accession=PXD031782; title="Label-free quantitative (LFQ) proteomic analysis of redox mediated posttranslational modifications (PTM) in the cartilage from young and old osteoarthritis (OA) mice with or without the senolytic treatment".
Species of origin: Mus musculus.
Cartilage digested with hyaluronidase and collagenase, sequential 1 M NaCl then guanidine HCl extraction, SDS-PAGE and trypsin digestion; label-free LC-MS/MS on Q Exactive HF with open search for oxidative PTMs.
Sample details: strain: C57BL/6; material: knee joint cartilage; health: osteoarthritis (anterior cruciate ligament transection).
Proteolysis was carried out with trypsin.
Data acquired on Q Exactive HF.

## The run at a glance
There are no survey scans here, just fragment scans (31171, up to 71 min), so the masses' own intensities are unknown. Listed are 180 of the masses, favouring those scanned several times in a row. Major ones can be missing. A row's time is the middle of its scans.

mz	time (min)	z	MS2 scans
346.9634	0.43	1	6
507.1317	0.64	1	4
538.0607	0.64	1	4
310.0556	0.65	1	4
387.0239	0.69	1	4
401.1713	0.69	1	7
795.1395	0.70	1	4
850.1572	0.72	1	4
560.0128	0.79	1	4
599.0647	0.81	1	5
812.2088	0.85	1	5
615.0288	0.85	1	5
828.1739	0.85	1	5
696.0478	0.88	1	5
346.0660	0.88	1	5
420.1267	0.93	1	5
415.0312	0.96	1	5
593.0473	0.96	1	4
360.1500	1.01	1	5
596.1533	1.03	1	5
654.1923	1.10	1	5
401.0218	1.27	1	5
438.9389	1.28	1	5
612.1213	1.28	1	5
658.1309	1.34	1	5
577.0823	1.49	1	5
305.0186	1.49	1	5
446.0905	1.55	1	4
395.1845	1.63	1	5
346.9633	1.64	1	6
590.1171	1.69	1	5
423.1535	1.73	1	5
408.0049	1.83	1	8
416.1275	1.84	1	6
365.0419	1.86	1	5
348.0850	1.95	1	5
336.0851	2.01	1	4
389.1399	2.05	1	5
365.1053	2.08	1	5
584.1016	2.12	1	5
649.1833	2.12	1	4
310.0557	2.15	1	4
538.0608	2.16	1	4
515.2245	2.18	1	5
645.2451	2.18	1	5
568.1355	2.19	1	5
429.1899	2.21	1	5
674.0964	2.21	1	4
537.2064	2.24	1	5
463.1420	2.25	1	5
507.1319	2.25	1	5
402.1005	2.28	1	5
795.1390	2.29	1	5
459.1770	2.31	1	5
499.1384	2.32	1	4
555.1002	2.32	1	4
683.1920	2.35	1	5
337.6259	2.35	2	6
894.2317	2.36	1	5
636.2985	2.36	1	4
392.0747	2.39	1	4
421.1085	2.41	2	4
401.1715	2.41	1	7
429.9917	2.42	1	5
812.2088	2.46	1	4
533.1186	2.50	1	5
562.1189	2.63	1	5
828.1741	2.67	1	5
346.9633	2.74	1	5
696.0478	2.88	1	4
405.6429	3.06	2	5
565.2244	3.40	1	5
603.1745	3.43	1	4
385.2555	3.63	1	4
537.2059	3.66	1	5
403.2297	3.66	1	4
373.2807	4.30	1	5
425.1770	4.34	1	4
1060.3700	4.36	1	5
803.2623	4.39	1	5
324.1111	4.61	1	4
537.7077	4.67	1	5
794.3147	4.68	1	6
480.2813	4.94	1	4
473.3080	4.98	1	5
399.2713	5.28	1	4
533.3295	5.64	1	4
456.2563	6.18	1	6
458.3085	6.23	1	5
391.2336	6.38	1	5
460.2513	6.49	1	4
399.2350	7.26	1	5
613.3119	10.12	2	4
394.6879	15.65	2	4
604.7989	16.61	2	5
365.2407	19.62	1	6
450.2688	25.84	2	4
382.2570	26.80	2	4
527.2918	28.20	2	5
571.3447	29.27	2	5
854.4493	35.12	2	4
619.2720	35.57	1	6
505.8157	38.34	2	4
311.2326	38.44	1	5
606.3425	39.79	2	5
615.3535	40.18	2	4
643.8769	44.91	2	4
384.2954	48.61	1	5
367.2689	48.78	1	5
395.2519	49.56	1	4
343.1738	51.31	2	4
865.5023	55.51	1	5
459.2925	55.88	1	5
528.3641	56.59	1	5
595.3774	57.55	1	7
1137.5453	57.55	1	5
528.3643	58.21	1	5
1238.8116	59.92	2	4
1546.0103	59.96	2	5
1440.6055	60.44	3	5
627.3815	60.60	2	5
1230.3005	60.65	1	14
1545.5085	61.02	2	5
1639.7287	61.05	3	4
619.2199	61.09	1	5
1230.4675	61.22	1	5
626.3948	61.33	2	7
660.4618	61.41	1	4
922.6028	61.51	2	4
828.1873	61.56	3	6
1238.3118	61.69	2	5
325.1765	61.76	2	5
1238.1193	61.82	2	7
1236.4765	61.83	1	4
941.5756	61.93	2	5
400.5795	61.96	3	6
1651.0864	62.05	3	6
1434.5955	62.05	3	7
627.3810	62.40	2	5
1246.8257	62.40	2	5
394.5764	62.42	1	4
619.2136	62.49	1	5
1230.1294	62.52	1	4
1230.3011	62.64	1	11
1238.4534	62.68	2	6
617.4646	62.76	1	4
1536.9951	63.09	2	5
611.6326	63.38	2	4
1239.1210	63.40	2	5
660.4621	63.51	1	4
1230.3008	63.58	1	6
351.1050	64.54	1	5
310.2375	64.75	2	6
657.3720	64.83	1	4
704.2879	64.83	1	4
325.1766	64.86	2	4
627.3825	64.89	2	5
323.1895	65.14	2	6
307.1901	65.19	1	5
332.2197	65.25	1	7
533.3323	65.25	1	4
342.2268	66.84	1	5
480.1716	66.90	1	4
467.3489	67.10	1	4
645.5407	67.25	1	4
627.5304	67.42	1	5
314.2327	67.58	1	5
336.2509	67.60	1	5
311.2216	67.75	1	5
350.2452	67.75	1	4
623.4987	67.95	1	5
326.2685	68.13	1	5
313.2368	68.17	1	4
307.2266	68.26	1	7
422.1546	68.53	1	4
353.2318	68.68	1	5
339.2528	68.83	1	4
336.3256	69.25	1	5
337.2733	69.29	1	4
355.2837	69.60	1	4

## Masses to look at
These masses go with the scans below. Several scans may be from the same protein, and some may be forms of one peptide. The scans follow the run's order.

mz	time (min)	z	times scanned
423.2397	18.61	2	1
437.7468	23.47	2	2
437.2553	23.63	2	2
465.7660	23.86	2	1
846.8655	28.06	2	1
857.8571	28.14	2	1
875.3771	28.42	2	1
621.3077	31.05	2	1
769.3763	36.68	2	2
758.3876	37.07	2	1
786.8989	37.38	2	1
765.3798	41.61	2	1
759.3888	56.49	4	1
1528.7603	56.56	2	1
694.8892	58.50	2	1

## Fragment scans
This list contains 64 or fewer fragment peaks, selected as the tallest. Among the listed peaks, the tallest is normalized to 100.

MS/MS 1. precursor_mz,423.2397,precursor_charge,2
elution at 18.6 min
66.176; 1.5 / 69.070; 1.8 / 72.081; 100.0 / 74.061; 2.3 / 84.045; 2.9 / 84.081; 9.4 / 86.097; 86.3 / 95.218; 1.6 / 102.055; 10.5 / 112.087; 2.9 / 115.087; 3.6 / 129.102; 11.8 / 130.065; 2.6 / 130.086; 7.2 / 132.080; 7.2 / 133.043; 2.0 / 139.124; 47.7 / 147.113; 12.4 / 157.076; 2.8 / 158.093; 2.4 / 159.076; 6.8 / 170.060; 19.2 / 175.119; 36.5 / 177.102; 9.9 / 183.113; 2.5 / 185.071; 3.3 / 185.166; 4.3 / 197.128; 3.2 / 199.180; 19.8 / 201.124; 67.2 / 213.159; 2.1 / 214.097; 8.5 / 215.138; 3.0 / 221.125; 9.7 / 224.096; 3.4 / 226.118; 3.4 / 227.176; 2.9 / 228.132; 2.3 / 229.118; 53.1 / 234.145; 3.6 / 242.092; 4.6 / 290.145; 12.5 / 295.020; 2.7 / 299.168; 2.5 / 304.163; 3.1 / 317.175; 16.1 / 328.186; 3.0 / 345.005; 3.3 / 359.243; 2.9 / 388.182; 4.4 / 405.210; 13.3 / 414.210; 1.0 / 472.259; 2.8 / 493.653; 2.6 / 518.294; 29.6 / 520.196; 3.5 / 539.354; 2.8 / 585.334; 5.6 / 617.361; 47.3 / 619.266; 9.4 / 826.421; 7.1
What each peak is:
| m/z | ion |
|---|---|
| 72.081 | imm. V |
| 86.097 | imm. L/I |
| 201.124 | a2 |
| 229.118 | b2 |
| 617.361 | y5 |
| 175.119 | y1 |
| 518.294 | y4 |
| 405.210 | y3 |
| 102.055 | imm. E |
| 388.182 | y3-NH3 |
| 185.166 | internal VL-CO |
| 197.128 | internal LT-H2O |
| 304.163 | y2 |
| 328.186 | b3 |
| 215.138 | internal LT |
| 84.045 | imm. E-H2O |
| 112.087 | imm. R-NH3 |
| 158.093 | y1-NH3 |
| 74.061 | imm. T |
| 213.159 | internal VL |
Suggested sequence: VEVLTER 90%

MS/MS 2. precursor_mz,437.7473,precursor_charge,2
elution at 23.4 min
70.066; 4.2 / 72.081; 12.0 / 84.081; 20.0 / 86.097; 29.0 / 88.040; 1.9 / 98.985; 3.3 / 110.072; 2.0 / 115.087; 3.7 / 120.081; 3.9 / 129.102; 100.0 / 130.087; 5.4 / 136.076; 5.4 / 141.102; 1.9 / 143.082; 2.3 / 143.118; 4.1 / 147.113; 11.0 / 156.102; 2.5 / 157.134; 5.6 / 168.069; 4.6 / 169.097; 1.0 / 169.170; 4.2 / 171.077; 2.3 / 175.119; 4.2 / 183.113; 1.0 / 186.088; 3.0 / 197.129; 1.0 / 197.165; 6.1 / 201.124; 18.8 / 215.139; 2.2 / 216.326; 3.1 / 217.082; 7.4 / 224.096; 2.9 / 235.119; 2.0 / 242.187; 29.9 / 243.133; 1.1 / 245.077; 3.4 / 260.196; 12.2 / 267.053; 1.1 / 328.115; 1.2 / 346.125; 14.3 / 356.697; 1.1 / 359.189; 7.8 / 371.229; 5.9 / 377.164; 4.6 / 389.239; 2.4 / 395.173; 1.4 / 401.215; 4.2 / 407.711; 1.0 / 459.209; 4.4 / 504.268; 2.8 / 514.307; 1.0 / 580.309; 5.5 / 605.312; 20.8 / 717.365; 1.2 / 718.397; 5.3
What each peak is:
| m/z | ion |
|---|---|
| 129.102 | a1 |
| 242.187 | a2 |
| 86.097 | imm. L/I |
| 605.312 | y5 |
| 84.081 | imm. K-NH3 |
| 346.125 | internal TDE |
| 260.196 | y2 |
| 72.081 | imm. V |
| 147.113 | y1 |
| 217.082 | internal TD |
| 371.229 | b3 |
| 130.087 | y1-NH3 |
| 718.397 | y6 |
| 459.209 | internal LTDE |
| 245.077 | internal DE |
| 504.268 | y4 |
| 389.239 | y3 |
| 215.139 | internal LT |
| 88.040 | imm. D |
| 328.115 | internal TDE-H2O |
| 243.133 | internal EL |
| 197.129 | internal LT-H2O |
Suggested sequence: (+57.02)-VLTDELK 90%

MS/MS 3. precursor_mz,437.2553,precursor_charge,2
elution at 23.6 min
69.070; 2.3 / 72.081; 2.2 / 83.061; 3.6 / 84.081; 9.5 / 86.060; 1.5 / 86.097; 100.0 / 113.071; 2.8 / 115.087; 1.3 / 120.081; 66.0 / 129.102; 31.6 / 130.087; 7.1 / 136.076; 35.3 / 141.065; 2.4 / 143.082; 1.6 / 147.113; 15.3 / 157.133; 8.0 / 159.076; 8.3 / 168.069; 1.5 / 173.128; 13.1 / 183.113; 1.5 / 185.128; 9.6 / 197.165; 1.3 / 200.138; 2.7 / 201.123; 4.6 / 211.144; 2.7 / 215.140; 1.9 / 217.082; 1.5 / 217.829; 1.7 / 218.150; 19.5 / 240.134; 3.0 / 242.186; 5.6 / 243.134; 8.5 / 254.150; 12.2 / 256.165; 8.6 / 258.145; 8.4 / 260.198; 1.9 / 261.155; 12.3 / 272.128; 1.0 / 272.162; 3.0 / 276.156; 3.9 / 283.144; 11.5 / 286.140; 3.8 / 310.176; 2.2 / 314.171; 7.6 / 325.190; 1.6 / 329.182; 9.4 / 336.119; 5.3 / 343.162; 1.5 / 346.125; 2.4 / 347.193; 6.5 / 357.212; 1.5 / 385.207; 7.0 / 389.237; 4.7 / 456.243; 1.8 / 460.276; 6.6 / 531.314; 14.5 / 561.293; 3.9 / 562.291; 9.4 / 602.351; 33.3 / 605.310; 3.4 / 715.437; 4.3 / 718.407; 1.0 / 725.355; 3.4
What each peak is:
| m/z | ion |
|---|---|
| 86.097 | imm. L/I |
| 602.351 | y6 |
| 129.102 | y1-H2O |
| 218.150 | y2 |
| 147.113 | y1 |
| 531.314 | y5 |
| 254.150 | b3-H2O |
| 185.128 | internal IA |
| 84.081 | imm. K-NH3 |
| 329.182 | y3-H2O |
| 256.165 | internal IAA |
| 243.134 | internal LE |
| 159.076 | b2 |
| 157.133 | internal IA-CO |
| 314.171 | internal ALE |
| 130.087 | y1-NH3 |
| 385.207 | internal AALE |
| 460.276 | y4 |
| 347.193 | y3 |
| 201.123 | y2-NH3 |
| 715.437 | y7 |
| 272.162 | b3 |
| 200.138 | y2-H2O |
| 141.065 | b2-H2O |
| 215.140 | internal LE-CO |
| 143.082 | internal AA |
| 325.190 | b4-H2O |
| 115.087 | internal AA-CO |
Suggested sequence: ASIAALEAK 99%

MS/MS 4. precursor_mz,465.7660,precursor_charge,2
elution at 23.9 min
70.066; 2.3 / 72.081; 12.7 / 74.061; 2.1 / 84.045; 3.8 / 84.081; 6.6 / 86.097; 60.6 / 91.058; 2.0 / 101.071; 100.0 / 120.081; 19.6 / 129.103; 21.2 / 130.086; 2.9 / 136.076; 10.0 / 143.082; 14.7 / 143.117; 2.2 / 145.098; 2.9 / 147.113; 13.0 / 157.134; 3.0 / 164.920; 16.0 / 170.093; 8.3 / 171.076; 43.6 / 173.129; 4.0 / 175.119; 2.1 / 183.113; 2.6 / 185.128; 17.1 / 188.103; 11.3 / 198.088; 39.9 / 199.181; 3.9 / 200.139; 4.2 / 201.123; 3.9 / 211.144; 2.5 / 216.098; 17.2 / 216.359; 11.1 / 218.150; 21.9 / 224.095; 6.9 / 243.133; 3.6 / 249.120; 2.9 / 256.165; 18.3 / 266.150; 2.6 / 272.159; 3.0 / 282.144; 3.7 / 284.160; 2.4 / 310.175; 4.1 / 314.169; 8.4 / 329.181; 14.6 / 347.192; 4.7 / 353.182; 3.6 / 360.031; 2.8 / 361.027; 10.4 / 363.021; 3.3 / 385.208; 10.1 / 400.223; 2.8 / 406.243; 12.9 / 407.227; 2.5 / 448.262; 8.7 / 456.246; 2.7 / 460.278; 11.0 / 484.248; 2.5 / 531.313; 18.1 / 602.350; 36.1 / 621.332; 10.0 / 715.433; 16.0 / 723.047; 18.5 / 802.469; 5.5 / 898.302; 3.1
Relative to scan 3, this peptide measures about 57.02 Da heavier. Shared peaks include that scan's y1, y2, y3, y4, y5, y6 and y7. Moved by the same mass: that scan's b2 to 216.098, b3 to 329.181.
What each peak is:
| m/z | ion |
|---|---|
| 101.071 | a1 |
| 86.097 | imm. L/I |
| 198.088 | b2-H2O |
| 602.350 | y6 |
| 218.150 | y2 |
| 129.103 | y1-H2O |
| 256.165 | internal IAA |
| 531.313 | y5 |
| 216.098 | b2 |
| 185.128 | internal IA |
| 715.433 | y7 |
| 143.082 | internal AA |
| 329.181 | b3 |
| 147.113 | y1 |
| 188.103 | a2 |
| 460.278 | y4 |
| 385.208 | internal AALE |
| 314.169 | internal ALE |
| 84.081 | imm. K-NH3 |
| 802.469 | y8 |
| 347.192 | y3 |
| 200.139 | y2-H2O |
| 201.123 | y2-NH3 |
| 84.045 | imm. E-H2O |
| 243.133 | internal LE |
| 272.159 | internal SIA |
| 157.134 | internal IA-CO |
| 130.086 | y1-NH3 |
| 400.223 | b4 |
Suggested sequence: (+57.02)-ASIAALEAK 90%

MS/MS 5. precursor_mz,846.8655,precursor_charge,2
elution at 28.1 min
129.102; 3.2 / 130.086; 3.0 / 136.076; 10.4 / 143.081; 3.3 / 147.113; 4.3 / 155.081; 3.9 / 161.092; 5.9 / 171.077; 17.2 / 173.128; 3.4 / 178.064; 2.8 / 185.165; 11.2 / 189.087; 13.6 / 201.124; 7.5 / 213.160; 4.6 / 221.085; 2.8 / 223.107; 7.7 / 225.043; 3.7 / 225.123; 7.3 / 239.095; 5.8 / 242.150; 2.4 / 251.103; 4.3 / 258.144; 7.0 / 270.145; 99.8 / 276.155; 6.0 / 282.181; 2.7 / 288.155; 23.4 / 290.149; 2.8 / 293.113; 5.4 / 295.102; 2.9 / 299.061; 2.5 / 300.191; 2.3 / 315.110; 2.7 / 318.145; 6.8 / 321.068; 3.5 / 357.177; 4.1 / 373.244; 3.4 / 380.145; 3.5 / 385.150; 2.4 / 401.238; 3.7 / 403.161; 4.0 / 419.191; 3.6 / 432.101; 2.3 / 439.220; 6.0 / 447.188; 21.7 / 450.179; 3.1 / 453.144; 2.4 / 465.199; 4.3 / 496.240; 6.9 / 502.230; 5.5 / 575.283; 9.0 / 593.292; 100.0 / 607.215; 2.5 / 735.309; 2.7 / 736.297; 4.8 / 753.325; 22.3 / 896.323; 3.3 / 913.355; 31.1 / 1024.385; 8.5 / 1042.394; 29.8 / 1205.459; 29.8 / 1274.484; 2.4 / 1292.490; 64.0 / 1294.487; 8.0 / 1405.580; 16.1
What each peak is:
| m/z | ion |
|---|---|
| 593.292 | y5 |
| 270.145 | b3-H2O |
| 1292.490 | y10 |
| 913.355 | y7 |
| 1042.394 | y8 |
| 1205.459 | y9 |
| 288.155 | b3 |
| 753.325 | y6 |
| 447.188 | internal PGYE |
| 171.077 | b2-H2O |
| 1405.580 | y11 |
| 189.087 | b2 |
| 185.165 | internal VI-CO |
| 136.076 | imm. Y |
| 575.283 | y5-H2O |
| 1024.385 | y8-H2O |
| 223.107 | internal SY-CO |
| 201.124 | internal TV |
| 258.144 | y2-H2O |
| 496.240 | y4 |
| 318.145 | internal PGY |
| 276.155 | y2 |
| 439.220 | y3 |
| 161.092 | a2 |
| 293.113 | internal YE |
| 736.297 | y6-NH3 |
| 213.160 | internal VI |
| 147.113 | y1 |
| 251.103 | internal SY |
| 155.081 | internal PG |
| 401.238 | b4 |
| 321.068 | internal C(+57.02)C(+57.02) |
| 380.145 | internal SYE |
| 373.244 | a4 |
| 173.128 | internal TV-CO |
| 896.323 | y7-NH3 |
| 129.102 | y1-H2O |
| 130.086 | y1-NH3 |
| 315.110 | internal C(+57.02)PG |
| 282.181 | internal VIS-H2O |
| 735.309 | y6-H2O |
| 453.144 | internal YEC(+57.02) |
| 1274.484 | y10-H2O |
| 300.191 | internal VIS |
Suggested sequence: STVISYEC(+57.02)C(+57.02)PGYEK 99%

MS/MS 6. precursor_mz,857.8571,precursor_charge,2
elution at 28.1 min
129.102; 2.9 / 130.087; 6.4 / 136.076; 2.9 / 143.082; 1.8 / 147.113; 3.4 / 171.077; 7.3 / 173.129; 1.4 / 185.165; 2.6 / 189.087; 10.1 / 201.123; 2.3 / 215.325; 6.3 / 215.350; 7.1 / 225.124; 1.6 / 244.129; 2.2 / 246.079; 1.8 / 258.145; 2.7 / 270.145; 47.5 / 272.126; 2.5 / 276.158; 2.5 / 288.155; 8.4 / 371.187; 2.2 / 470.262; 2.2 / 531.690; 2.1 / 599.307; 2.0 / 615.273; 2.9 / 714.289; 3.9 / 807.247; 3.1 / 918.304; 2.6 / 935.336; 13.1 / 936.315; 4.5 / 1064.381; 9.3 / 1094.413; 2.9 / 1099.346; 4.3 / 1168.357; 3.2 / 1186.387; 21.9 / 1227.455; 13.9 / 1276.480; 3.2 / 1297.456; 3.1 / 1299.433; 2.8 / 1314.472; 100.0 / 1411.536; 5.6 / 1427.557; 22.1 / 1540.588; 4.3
What each peak is: none made
Suggested sequence: not identified

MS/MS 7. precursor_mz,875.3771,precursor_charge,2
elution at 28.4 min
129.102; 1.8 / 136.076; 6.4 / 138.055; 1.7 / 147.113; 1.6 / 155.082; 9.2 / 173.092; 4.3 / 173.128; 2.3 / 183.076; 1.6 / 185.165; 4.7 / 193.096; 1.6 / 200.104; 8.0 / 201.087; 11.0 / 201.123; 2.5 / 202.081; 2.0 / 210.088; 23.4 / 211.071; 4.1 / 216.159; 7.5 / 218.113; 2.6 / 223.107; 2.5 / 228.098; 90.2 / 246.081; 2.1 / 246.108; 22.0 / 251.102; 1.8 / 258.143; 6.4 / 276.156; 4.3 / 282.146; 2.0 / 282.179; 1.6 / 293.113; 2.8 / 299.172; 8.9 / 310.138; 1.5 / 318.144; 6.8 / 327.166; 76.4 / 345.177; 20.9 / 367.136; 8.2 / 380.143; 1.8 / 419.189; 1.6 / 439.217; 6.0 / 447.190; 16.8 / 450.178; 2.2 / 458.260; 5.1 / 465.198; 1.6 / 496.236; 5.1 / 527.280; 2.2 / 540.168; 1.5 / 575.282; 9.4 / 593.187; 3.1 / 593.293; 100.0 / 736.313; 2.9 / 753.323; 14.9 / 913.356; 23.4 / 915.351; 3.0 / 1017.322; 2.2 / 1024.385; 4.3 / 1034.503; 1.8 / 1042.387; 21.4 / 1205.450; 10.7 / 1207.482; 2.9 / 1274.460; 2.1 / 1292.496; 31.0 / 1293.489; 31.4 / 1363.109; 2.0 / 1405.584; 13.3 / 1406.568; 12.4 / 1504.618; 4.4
Against scan 5, this peptide measures about 57.02 Da heavier. Recurring here: that scan's y4, y5, y6, y7, y8, y9, y10 and y11. Shifted by that mass: scan 5's b2 to 246.108, b3 to 345.177, b4 to 458.260.
What each peak is:
| m/z | ion |
|---|---|
| 593.293 | y5 |
| 228.098 | b2-H2O |
| 327.166 | b3-H2O |
| 1293.489 | y10 isotope |
| 1292.496 | y10 |
| 913.356 | y7 |
| 246.108 | b2 |
| 1042.387 | y8 |
| 345.177 | b3 |
| 447.190 | internal PGYE |
| 753.323 | y6 |
| 1405.584 | y11 |
| 1205.450 | y9 |
| 575.282 | y5-H2O |
| 155.082 | internal PG |
| 318.144 | internal PGY |
| 258.143 | y2-H2O |
| 136.076 | imm. Y |
| 439.217 | y3 |
| 496.236 | y4 |
| 458.260 | b4 |
| 1504.618 | y12 |
| 1024.385 | y8-H2O |
| 276.156 | y2 |
| 293.113 | internal YE |
| 218.113 | a2 |
| 201.123 | internal TV |
| 223.107 | internal SY-CO |
| 173.128 | internal TV-CO |
| 527.280 | b5-H2O |
| 1274.460 | y10-H2O |
| 251.102 | internal SY |
| 380.143 | internal SYE |
| 129.102 | y1-H2O |
| 147.113 | y1 |
Suggested sequence: (+57.02)-STVISYEC(+57.02)C(+57.02)PGYEK 70%

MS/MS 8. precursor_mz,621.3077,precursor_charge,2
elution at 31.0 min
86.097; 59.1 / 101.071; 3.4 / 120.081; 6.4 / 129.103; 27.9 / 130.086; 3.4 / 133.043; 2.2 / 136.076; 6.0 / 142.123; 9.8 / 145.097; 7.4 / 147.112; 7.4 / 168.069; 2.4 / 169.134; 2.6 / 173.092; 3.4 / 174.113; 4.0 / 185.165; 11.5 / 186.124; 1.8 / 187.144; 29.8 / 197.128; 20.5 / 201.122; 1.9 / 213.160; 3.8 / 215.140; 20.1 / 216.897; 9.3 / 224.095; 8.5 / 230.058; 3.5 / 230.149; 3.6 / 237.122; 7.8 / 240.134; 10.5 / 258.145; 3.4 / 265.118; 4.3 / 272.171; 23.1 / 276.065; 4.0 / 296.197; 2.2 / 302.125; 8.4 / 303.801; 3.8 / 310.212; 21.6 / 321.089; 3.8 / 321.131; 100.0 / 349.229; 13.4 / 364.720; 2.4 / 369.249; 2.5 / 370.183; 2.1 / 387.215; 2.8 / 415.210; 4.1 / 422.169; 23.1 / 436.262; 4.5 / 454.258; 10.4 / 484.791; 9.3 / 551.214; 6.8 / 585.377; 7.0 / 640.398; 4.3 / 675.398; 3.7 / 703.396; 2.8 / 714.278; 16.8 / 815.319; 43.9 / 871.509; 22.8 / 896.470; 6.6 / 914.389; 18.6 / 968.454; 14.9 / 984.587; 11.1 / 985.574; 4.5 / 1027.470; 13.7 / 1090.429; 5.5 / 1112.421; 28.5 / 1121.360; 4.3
What each peak is:
| m/z | ion |
|---|---|
| 86.097 | imm. L/I |
| 815.319 | y6 |
| 187.144 | a2 |
| 129.103 | y1-H2O |
| 422.169 | y3 |
| 310.212 | b3-H2O |
| 197.128 | b2-H2O |
| 215.140 | b2 |
| 914.389 | y7 |
| 714.278 | y5 |
| 1027.470 | y8 |
| 147.112 | y1 |
| 551.214 | y4 |
| 136.076 | imm. Y |
| 130.086 | y1-NH3 |
| 133.043 | imm. C(cam) |
Suggested sequence: ITLVTYEC(+57.02)DK 99%

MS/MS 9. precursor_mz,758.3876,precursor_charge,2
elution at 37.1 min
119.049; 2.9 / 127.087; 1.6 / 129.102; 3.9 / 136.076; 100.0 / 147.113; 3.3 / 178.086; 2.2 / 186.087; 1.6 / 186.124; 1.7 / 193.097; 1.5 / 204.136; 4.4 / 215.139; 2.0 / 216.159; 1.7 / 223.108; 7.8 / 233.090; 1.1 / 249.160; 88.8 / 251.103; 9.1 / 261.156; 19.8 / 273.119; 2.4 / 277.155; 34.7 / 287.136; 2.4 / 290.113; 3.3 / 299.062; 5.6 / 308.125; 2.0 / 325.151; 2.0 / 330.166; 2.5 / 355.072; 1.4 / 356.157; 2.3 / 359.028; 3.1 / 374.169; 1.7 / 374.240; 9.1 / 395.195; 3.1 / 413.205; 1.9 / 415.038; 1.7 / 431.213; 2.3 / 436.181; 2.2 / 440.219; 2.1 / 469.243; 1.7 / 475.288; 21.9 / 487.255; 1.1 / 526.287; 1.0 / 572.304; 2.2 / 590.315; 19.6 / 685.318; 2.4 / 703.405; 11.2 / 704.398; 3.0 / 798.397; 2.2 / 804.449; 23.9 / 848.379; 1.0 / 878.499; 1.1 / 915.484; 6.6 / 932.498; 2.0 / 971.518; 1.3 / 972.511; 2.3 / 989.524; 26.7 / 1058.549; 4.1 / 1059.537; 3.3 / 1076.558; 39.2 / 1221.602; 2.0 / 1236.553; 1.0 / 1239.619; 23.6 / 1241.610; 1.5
What each peak is:
| m/z | ion |
|---|---|
| 136.076 | imm. Y |
| 249.160 | a2 |
| 1076.558 | y11 |
| 277.155 | b2 |
| 989.524 | y10 |
| 804.449 | y8 |
| 1239.619 | y12 |
| 475.288 | y5 |
| 261.156 | y3 |
| 590.315 | y6 |
| 703.405 | y7 |
| 251.103 | internal YS |
| 374.240 | y4 |
| 223.108 | internal YS-CO |
| 915.484 | y9-NH3 |
| 204.136 | y2 |
| 1058.549 | y11-H2O |
| 129.102 | y1-H2O |
| 147.113 | y1 |
| 290.113 | internal YSG-H2O |
| 1059.537 | y11-NH3 |
| 330.166 | internal TLD |
| 273.119 | internal SGQ |
| 287.136 | internal GQT |
| 431.213 | internal TLDT |
| 972.511 | y10-NH3 |
| 436.181 | internal YSGQ |
| 572.304 | y6-H2O |
| 440.219 | b3 |
| 1221.602 | y12-H2O |
| 215.139 | internal TL |
| 308.125 | internal YSG |
| 932.498 | y9 |
| 374.169 | internal SGQT |
| 186.124 | y2-H2O |
| 186.087 | internal GQ |
| 971.518 | y10-H2O |
| 233.090 | internal YS-H2O |
Suggested sequence: YLYSGQTLDTLGGK 99%

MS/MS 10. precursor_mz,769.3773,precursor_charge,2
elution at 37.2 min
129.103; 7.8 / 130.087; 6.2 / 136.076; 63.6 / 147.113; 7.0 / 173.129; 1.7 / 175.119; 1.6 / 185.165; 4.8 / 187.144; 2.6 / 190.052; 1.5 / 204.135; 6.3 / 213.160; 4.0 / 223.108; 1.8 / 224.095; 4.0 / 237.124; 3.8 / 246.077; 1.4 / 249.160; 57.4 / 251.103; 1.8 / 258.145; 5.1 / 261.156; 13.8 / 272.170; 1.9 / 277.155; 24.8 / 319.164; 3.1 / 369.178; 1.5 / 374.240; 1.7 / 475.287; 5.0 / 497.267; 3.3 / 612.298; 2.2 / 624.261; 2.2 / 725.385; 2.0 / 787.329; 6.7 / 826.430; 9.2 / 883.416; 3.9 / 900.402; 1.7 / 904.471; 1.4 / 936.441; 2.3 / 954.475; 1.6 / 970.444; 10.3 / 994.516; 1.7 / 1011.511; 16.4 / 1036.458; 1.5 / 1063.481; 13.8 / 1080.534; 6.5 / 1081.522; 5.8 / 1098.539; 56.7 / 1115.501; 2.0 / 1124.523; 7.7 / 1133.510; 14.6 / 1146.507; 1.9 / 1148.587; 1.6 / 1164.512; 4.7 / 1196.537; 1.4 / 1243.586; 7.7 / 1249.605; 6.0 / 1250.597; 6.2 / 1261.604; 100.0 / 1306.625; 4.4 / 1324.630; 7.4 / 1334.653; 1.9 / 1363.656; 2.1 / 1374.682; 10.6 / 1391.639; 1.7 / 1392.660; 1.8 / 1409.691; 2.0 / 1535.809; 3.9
Relative to scan 9, this peptide measures about 21.98 Da heavier. Shared peaks include that scan's b2, y1, y2, y3, y4 and y5. Moved by the same mass: scan 9's y6 to 612.298, y7 to 725.385, y8 to 826.430, y9 to 954.475, y10 to 1011.511.
What each peak is:
| m/z | ion |
|---|---|
| 1261.604 | y12 |
| 136.076 | imm. Y |
| 249.160 | a2 |
| 1098.539 | y11 |
| 277.155 | b2 |
| 1011.511 | y10 |
| 1063.481 | b9 |
| 261.156 | y3 |
| 1374.682 | y13 |
| 826.430 | y8 |
| 129.103 | y1-H2O |
| 1243.586 | y12-H2O |
| 147.113 | y1 |
| 1080.534 | y11-H2O |
| 204.135 | y2 |
| 130.087 | y1-NH3 |
| 1081.522 | y11-NH3 |
| 475.287 | y5 |
| 1164.512 | b10 |
| 612.298 | y6 |
| 1363.656 | a13 |
| 725.385 | y7 |
| 1146.507 | b10-H2O |
| 251.103 | internal YS |
| 223.108 | internal YS-CO |
| 374.240 | y4 |
| 1391.639 | b13 |
| 954.475 | y9 |
Suggested sequence: YLYSGQTLDTLGGK with a sodium ion in place of a proton (+21.982 Da); the site is not settled 90%

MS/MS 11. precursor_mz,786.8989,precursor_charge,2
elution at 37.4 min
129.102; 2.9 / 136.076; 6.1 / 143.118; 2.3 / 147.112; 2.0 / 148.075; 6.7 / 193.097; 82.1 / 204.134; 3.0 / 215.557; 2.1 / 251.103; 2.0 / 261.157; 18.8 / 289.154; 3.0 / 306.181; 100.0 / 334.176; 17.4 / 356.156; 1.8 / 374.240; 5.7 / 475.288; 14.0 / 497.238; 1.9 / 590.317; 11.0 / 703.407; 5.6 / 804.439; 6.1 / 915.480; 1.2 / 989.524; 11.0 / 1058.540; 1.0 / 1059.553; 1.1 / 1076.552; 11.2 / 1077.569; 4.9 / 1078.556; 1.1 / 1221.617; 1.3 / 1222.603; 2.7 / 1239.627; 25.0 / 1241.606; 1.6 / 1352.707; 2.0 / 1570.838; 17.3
Compared with scan 9, this peptide measures about 57.02 Da heavier. Recurring here: scan 9's y4, y5, y6, y7, y8, y10, y11 and y12. Shifted by that mass: scan 9's b2 to 334.176, b3 to 497.238.
What each peak is:
| m/z | ion |
|---|---|
| 306.181 | a2 |
| 193.097 | a1 |
| 1239.627 | y12 |
| 261.157 | y3 |
| 334.176 | b2 |
| 475.288 | y5 |
| 1076.552 | y11 |
| 989.524 | y10 |
| 590.317 | y6 |
| 804.439 | y8 |
| 136.076 | imm. Y |
| 374.240 | y4 |
| 703.407 | y7 |
| 204.134 | y2 |
| 129.102 | y1-H2O |
| 1222.603 | y12-NH3 |
| 147.112 | y1 |
| 1352.707 | y13 |
| 251.103 | internal YS |
| 497.238 | b3 |
| 1221.617 | y12-H2O |
| 915.480 | y9-NH3 |
| 1058.540 | y11-H2O |
Suggested sequence: (+57.02)-YLYSGQTLDTLGGK 80%

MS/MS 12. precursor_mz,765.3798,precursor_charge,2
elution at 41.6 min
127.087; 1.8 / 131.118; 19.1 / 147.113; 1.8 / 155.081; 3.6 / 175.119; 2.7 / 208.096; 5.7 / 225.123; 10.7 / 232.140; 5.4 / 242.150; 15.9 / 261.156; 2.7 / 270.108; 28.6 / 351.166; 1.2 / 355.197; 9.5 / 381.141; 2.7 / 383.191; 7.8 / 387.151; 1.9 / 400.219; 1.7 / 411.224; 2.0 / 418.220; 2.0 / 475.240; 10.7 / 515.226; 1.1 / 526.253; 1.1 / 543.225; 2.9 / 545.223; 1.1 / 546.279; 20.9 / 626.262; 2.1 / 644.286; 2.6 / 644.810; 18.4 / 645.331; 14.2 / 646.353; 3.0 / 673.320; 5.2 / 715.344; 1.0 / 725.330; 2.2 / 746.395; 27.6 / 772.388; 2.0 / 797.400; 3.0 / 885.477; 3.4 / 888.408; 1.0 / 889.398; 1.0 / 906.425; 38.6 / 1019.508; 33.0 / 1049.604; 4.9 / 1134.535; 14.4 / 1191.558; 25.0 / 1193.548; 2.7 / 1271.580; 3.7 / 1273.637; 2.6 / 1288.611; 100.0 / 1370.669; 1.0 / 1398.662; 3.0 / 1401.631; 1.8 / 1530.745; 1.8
What each peak is:
| m/z | ion |
|---|---|
| 1288.611 | y12 |
| 906.425 | y8 |
| 1019.508 | y9 |
| 270.108 | internal PGD |
| 746.395 | y7 |
| 1191.558 | y11 |
| 546.279 | y5 |
| 644.810 | y12(2+) |
| 242.150 | b2 |
| 1134.535 | y10 |
| 225.123 | b2-NH3 |
| 475.240 | y4 |
| 383.191 | internal PGDL |
| 232.140 | y2 |
| 1271.580 | y12-NH3 |
| 155.081 | internal PG |
| 1398.662 | y13-H2O |
| 543.225 | internal PGDLC(+57.02) |
| 175.119 | y1 |
| 418.220 | y3 |
| 127.087 | internal PG-CO |
| 888.408 | y8-H2O |
| 889.398 | y8-NH3 |
Suggested sequence: LQPGDLC(+57.02)TVAGWGR 99%

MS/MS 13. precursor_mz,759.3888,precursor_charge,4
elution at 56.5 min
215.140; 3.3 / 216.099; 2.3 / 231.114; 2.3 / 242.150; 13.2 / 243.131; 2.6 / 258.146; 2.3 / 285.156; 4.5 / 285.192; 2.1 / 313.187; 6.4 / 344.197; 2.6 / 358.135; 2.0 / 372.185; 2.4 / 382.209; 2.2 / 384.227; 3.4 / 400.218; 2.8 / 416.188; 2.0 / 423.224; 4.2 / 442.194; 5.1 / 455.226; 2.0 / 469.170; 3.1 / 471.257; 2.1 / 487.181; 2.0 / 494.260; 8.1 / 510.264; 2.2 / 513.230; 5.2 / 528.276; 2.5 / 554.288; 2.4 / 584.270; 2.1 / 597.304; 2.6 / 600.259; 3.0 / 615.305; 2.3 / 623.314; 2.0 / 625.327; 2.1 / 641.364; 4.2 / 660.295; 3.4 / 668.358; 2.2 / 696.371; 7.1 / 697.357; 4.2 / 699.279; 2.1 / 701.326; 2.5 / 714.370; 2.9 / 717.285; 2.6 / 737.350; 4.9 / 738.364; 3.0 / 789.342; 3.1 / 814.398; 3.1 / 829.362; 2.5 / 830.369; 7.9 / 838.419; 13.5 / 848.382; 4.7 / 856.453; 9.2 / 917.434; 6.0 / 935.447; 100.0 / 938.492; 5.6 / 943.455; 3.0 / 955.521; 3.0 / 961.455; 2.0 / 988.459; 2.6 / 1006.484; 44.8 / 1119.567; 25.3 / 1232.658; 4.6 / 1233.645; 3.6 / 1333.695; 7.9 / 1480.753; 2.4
What each peak is:
| m/z | ion |
|---|---|
| 935.447 | y8 |
| 1006.484 | y9 |
| 1119.567 | y10 |
| 242.150 | b3 |
| 856.453 | b10 |
| 494.260 | y4 |
| 1333.695 | y12 |
| 313.187 | b4 |
| 917.434 | y8-H2O |
| 938.492 | b11-NH3 |
| 513.230 | internal PTNEA |
| 442.194 | internal PTNE |
| 737.350 | y6 |
| 1232.658 | y11 |
| 285.156 | internal GLN |
| 641.364 | b8 |
| 423.224 | y3 |
| 384.227 | b5 |
| 660.295 | internal PTNEAF |
| 215.140 | internal TL |
| 955.521 | b11 |
| 528.276 | b7 |
| 1480.753 | y13 |
| 372.185 | internal SGLN |
| 258.146 | y2-H2O |
| 216.099 | internal NT |
| 510.264 | b7-H2O |
| 471.257 | b6 |
| 285.192 | a4 |
| 358.135 | internal GDGQ |
Suggested sequence: AAVAASGLNTVLEGDGQFTLLAPTNEAFEK 99%

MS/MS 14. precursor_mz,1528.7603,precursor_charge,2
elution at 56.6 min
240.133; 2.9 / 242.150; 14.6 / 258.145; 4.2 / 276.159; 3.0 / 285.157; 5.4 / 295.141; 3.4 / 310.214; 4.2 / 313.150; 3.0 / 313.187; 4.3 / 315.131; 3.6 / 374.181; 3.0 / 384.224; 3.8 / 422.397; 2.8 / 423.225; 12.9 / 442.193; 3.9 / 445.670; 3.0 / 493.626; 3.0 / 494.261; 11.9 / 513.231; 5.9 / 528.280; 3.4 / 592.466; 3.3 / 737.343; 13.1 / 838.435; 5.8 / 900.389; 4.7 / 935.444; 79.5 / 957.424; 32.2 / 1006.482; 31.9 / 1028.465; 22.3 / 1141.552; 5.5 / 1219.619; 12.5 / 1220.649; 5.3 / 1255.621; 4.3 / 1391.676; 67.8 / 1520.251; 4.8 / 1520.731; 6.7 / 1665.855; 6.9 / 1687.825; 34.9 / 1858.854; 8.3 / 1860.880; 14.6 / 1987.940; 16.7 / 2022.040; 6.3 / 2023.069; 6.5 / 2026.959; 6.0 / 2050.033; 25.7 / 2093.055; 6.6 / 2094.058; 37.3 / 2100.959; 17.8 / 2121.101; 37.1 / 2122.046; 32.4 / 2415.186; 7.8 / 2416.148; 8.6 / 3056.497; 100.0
What each peak is:
| m/z | ion |
|---|---|
| 3056.497 | parent |
| 935.444 | y8 |
| 1391.676 | b15 |
| 2122.046 | b22 |
| 1006.482 | y9 |
| 242.150 | b3 |
| 737.343 | y6 |
| 423.225 | y3 |
| 1219.619 | b13 |
| 494.261 | y4 |
| 2416.148 | y22 |
| 1665.855 | y15 |
| 513.231 | internal PTNEA |
| 838.435 | b10-H2O |
| 285.157 | internal GLN |
| 1520.251 | parent-NH3(2+) |
| 313.187 | b4 |
| 258.145 | y2-H2O |
| 442.193 | internal PTNE |
| 384.224 | b5 |
| 315.131 | internal NEA |
| 295.141 | internal PTN-H2O |
| 528.280 | b7 |
| 313.150 | internal PTN |
| 276.159 | y2 |
Suggested sequence: AAVAASGLNTVLEGDGQFTLLAPTNEAFEK with a sodium ion in place of a proton (+21.982 Da); the site is not settled 40%

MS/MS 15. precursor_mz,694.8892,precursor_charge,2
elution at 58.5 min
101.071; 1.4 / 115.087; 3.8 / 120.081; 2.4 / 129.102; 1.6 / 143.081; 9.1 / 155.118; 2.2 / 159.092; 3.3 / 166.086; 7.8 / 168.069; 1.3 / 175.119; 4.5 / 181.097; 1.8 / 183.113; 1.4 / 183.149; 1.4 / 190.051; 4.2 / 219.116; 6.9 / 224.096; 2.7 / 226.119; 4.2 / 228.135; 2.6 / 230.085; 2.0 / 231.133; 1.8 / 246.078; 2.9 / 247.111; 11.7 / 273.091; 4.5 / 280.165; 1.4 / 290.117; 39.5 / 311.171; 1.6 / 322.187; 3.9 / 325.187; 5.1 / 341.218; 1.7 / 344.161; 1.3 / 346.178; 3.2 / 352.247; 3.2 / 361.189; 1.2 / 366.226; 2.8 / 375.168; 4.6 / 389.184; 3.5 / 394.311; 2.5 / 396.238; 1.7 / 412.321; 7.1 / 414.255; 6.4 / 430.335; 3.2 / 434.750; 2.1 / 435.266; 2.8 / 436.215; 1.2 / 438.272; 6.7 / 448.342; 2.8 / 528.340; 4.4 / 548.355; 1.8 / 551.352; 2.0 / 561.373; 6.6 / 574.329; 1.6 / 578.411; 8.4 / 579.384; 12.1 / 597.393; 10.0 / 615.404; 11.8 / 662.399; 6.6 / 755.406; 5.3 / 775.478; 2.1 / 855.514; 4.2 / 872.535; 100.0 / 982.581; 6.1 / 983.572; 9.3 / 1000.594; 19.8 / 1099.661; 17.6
What each peak is:
| m/z | ion |
|---|---|
| 872.535 | y7 |
| 290.117 | b2 |
| 1000.594 | y8 |
| 1099.661 | y9 |
| 247.111 | internal M(+15.99)V |
| 983.572 | y8-NH3 |
| 143.081 | b1 |
| 219.116 | internal M(+15.99)V-CO |
| 438.272 | internal VQPI |
| 662.399 | y5 |
| 325.187 | b3-CH4SO |
| 375.168 | internal M(+15.99)VQ |
| 175.119 | y1 |
| 226.119 | b2-CH4SO |
| 855.514 | y7-NH3 |
| 322.187 | y2 |
| 115.087 | a1 |
| 389.184 | b3 |
| 228.135 | internal VQ |
| 120.081 | imm. F |
| 775.478 | y6 |
| 551.352 | internal PINLI |
| 548.355 | y4 |
| 341.218 | internal INL |
| 101.071 | imm. Q |
| 361.189 | a3 |
Suggested sequence: (+43.01)-VM(+15.99)VQPINLIFR 85%

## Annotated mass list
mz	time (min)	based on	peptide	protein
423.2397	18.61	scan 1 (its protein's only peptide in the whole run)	VEVLTER	Loxl2 (rests on one peptide)
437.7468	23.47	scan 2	(+57.02)-VLTDELK	Tgfbi
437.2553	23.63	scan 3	ASIAALEAK	Myh9
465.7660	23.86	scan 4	(+57.02)-ASIAALEAK	Myh9
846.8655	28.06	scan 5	STVISYEC(+57.02)C(+57.02)PGYEK	Tgfbi
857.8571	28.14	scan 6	unlabelled	-
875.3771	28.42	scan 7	(+57.02)-STVISYEC(+57.02)C(+57.02)PGYEK (uncertain)	Tgfbi, if the peptide is right
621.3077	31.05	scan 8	ITLVTYEC(+57.02)DK	C4bpa
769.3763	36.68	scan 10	YLYSGQTLDTLGGK + a sodium ion in place of a proton (+21.982 Da) (site open)	Tgfbi
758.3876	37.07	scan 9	YLYSGQTLDTLGGK	Tgfbi
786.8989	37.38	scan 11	(+57.02)-YLYSGQTLDTLGGK (uncertain)	Tgfbi, if the peptide is right
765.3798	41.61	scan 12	LQPGDLC(+57.02)TVAGWGR	Ctsg
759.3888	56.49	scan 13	AAVAASGLNTVLEGDGQFTLLAPTNEAFEK	Tgfbi
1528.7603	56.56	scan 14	AAVAASGLNTVLEGDGQFTLLAPTNEAFEK with a sodium ion in place of a proton (+21.982 Da) (unlocalised) (only a guess)	Tgfbi, if the peptide is right
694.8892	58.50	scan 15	(+43.01)-VM(+15.99)VQPINLIFR	Snrpe

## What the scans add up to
- Scans 2, 5, 9, 10 and 13: 4 peptides of Transforming growth factor-beta-induced protein ig-h3 (Tgfbi, P82198). These scans cover residues 77-90, 180-186, 258-287 and 448-461 of its 683 residues. Scans 7, 11 and 14 may belong here too.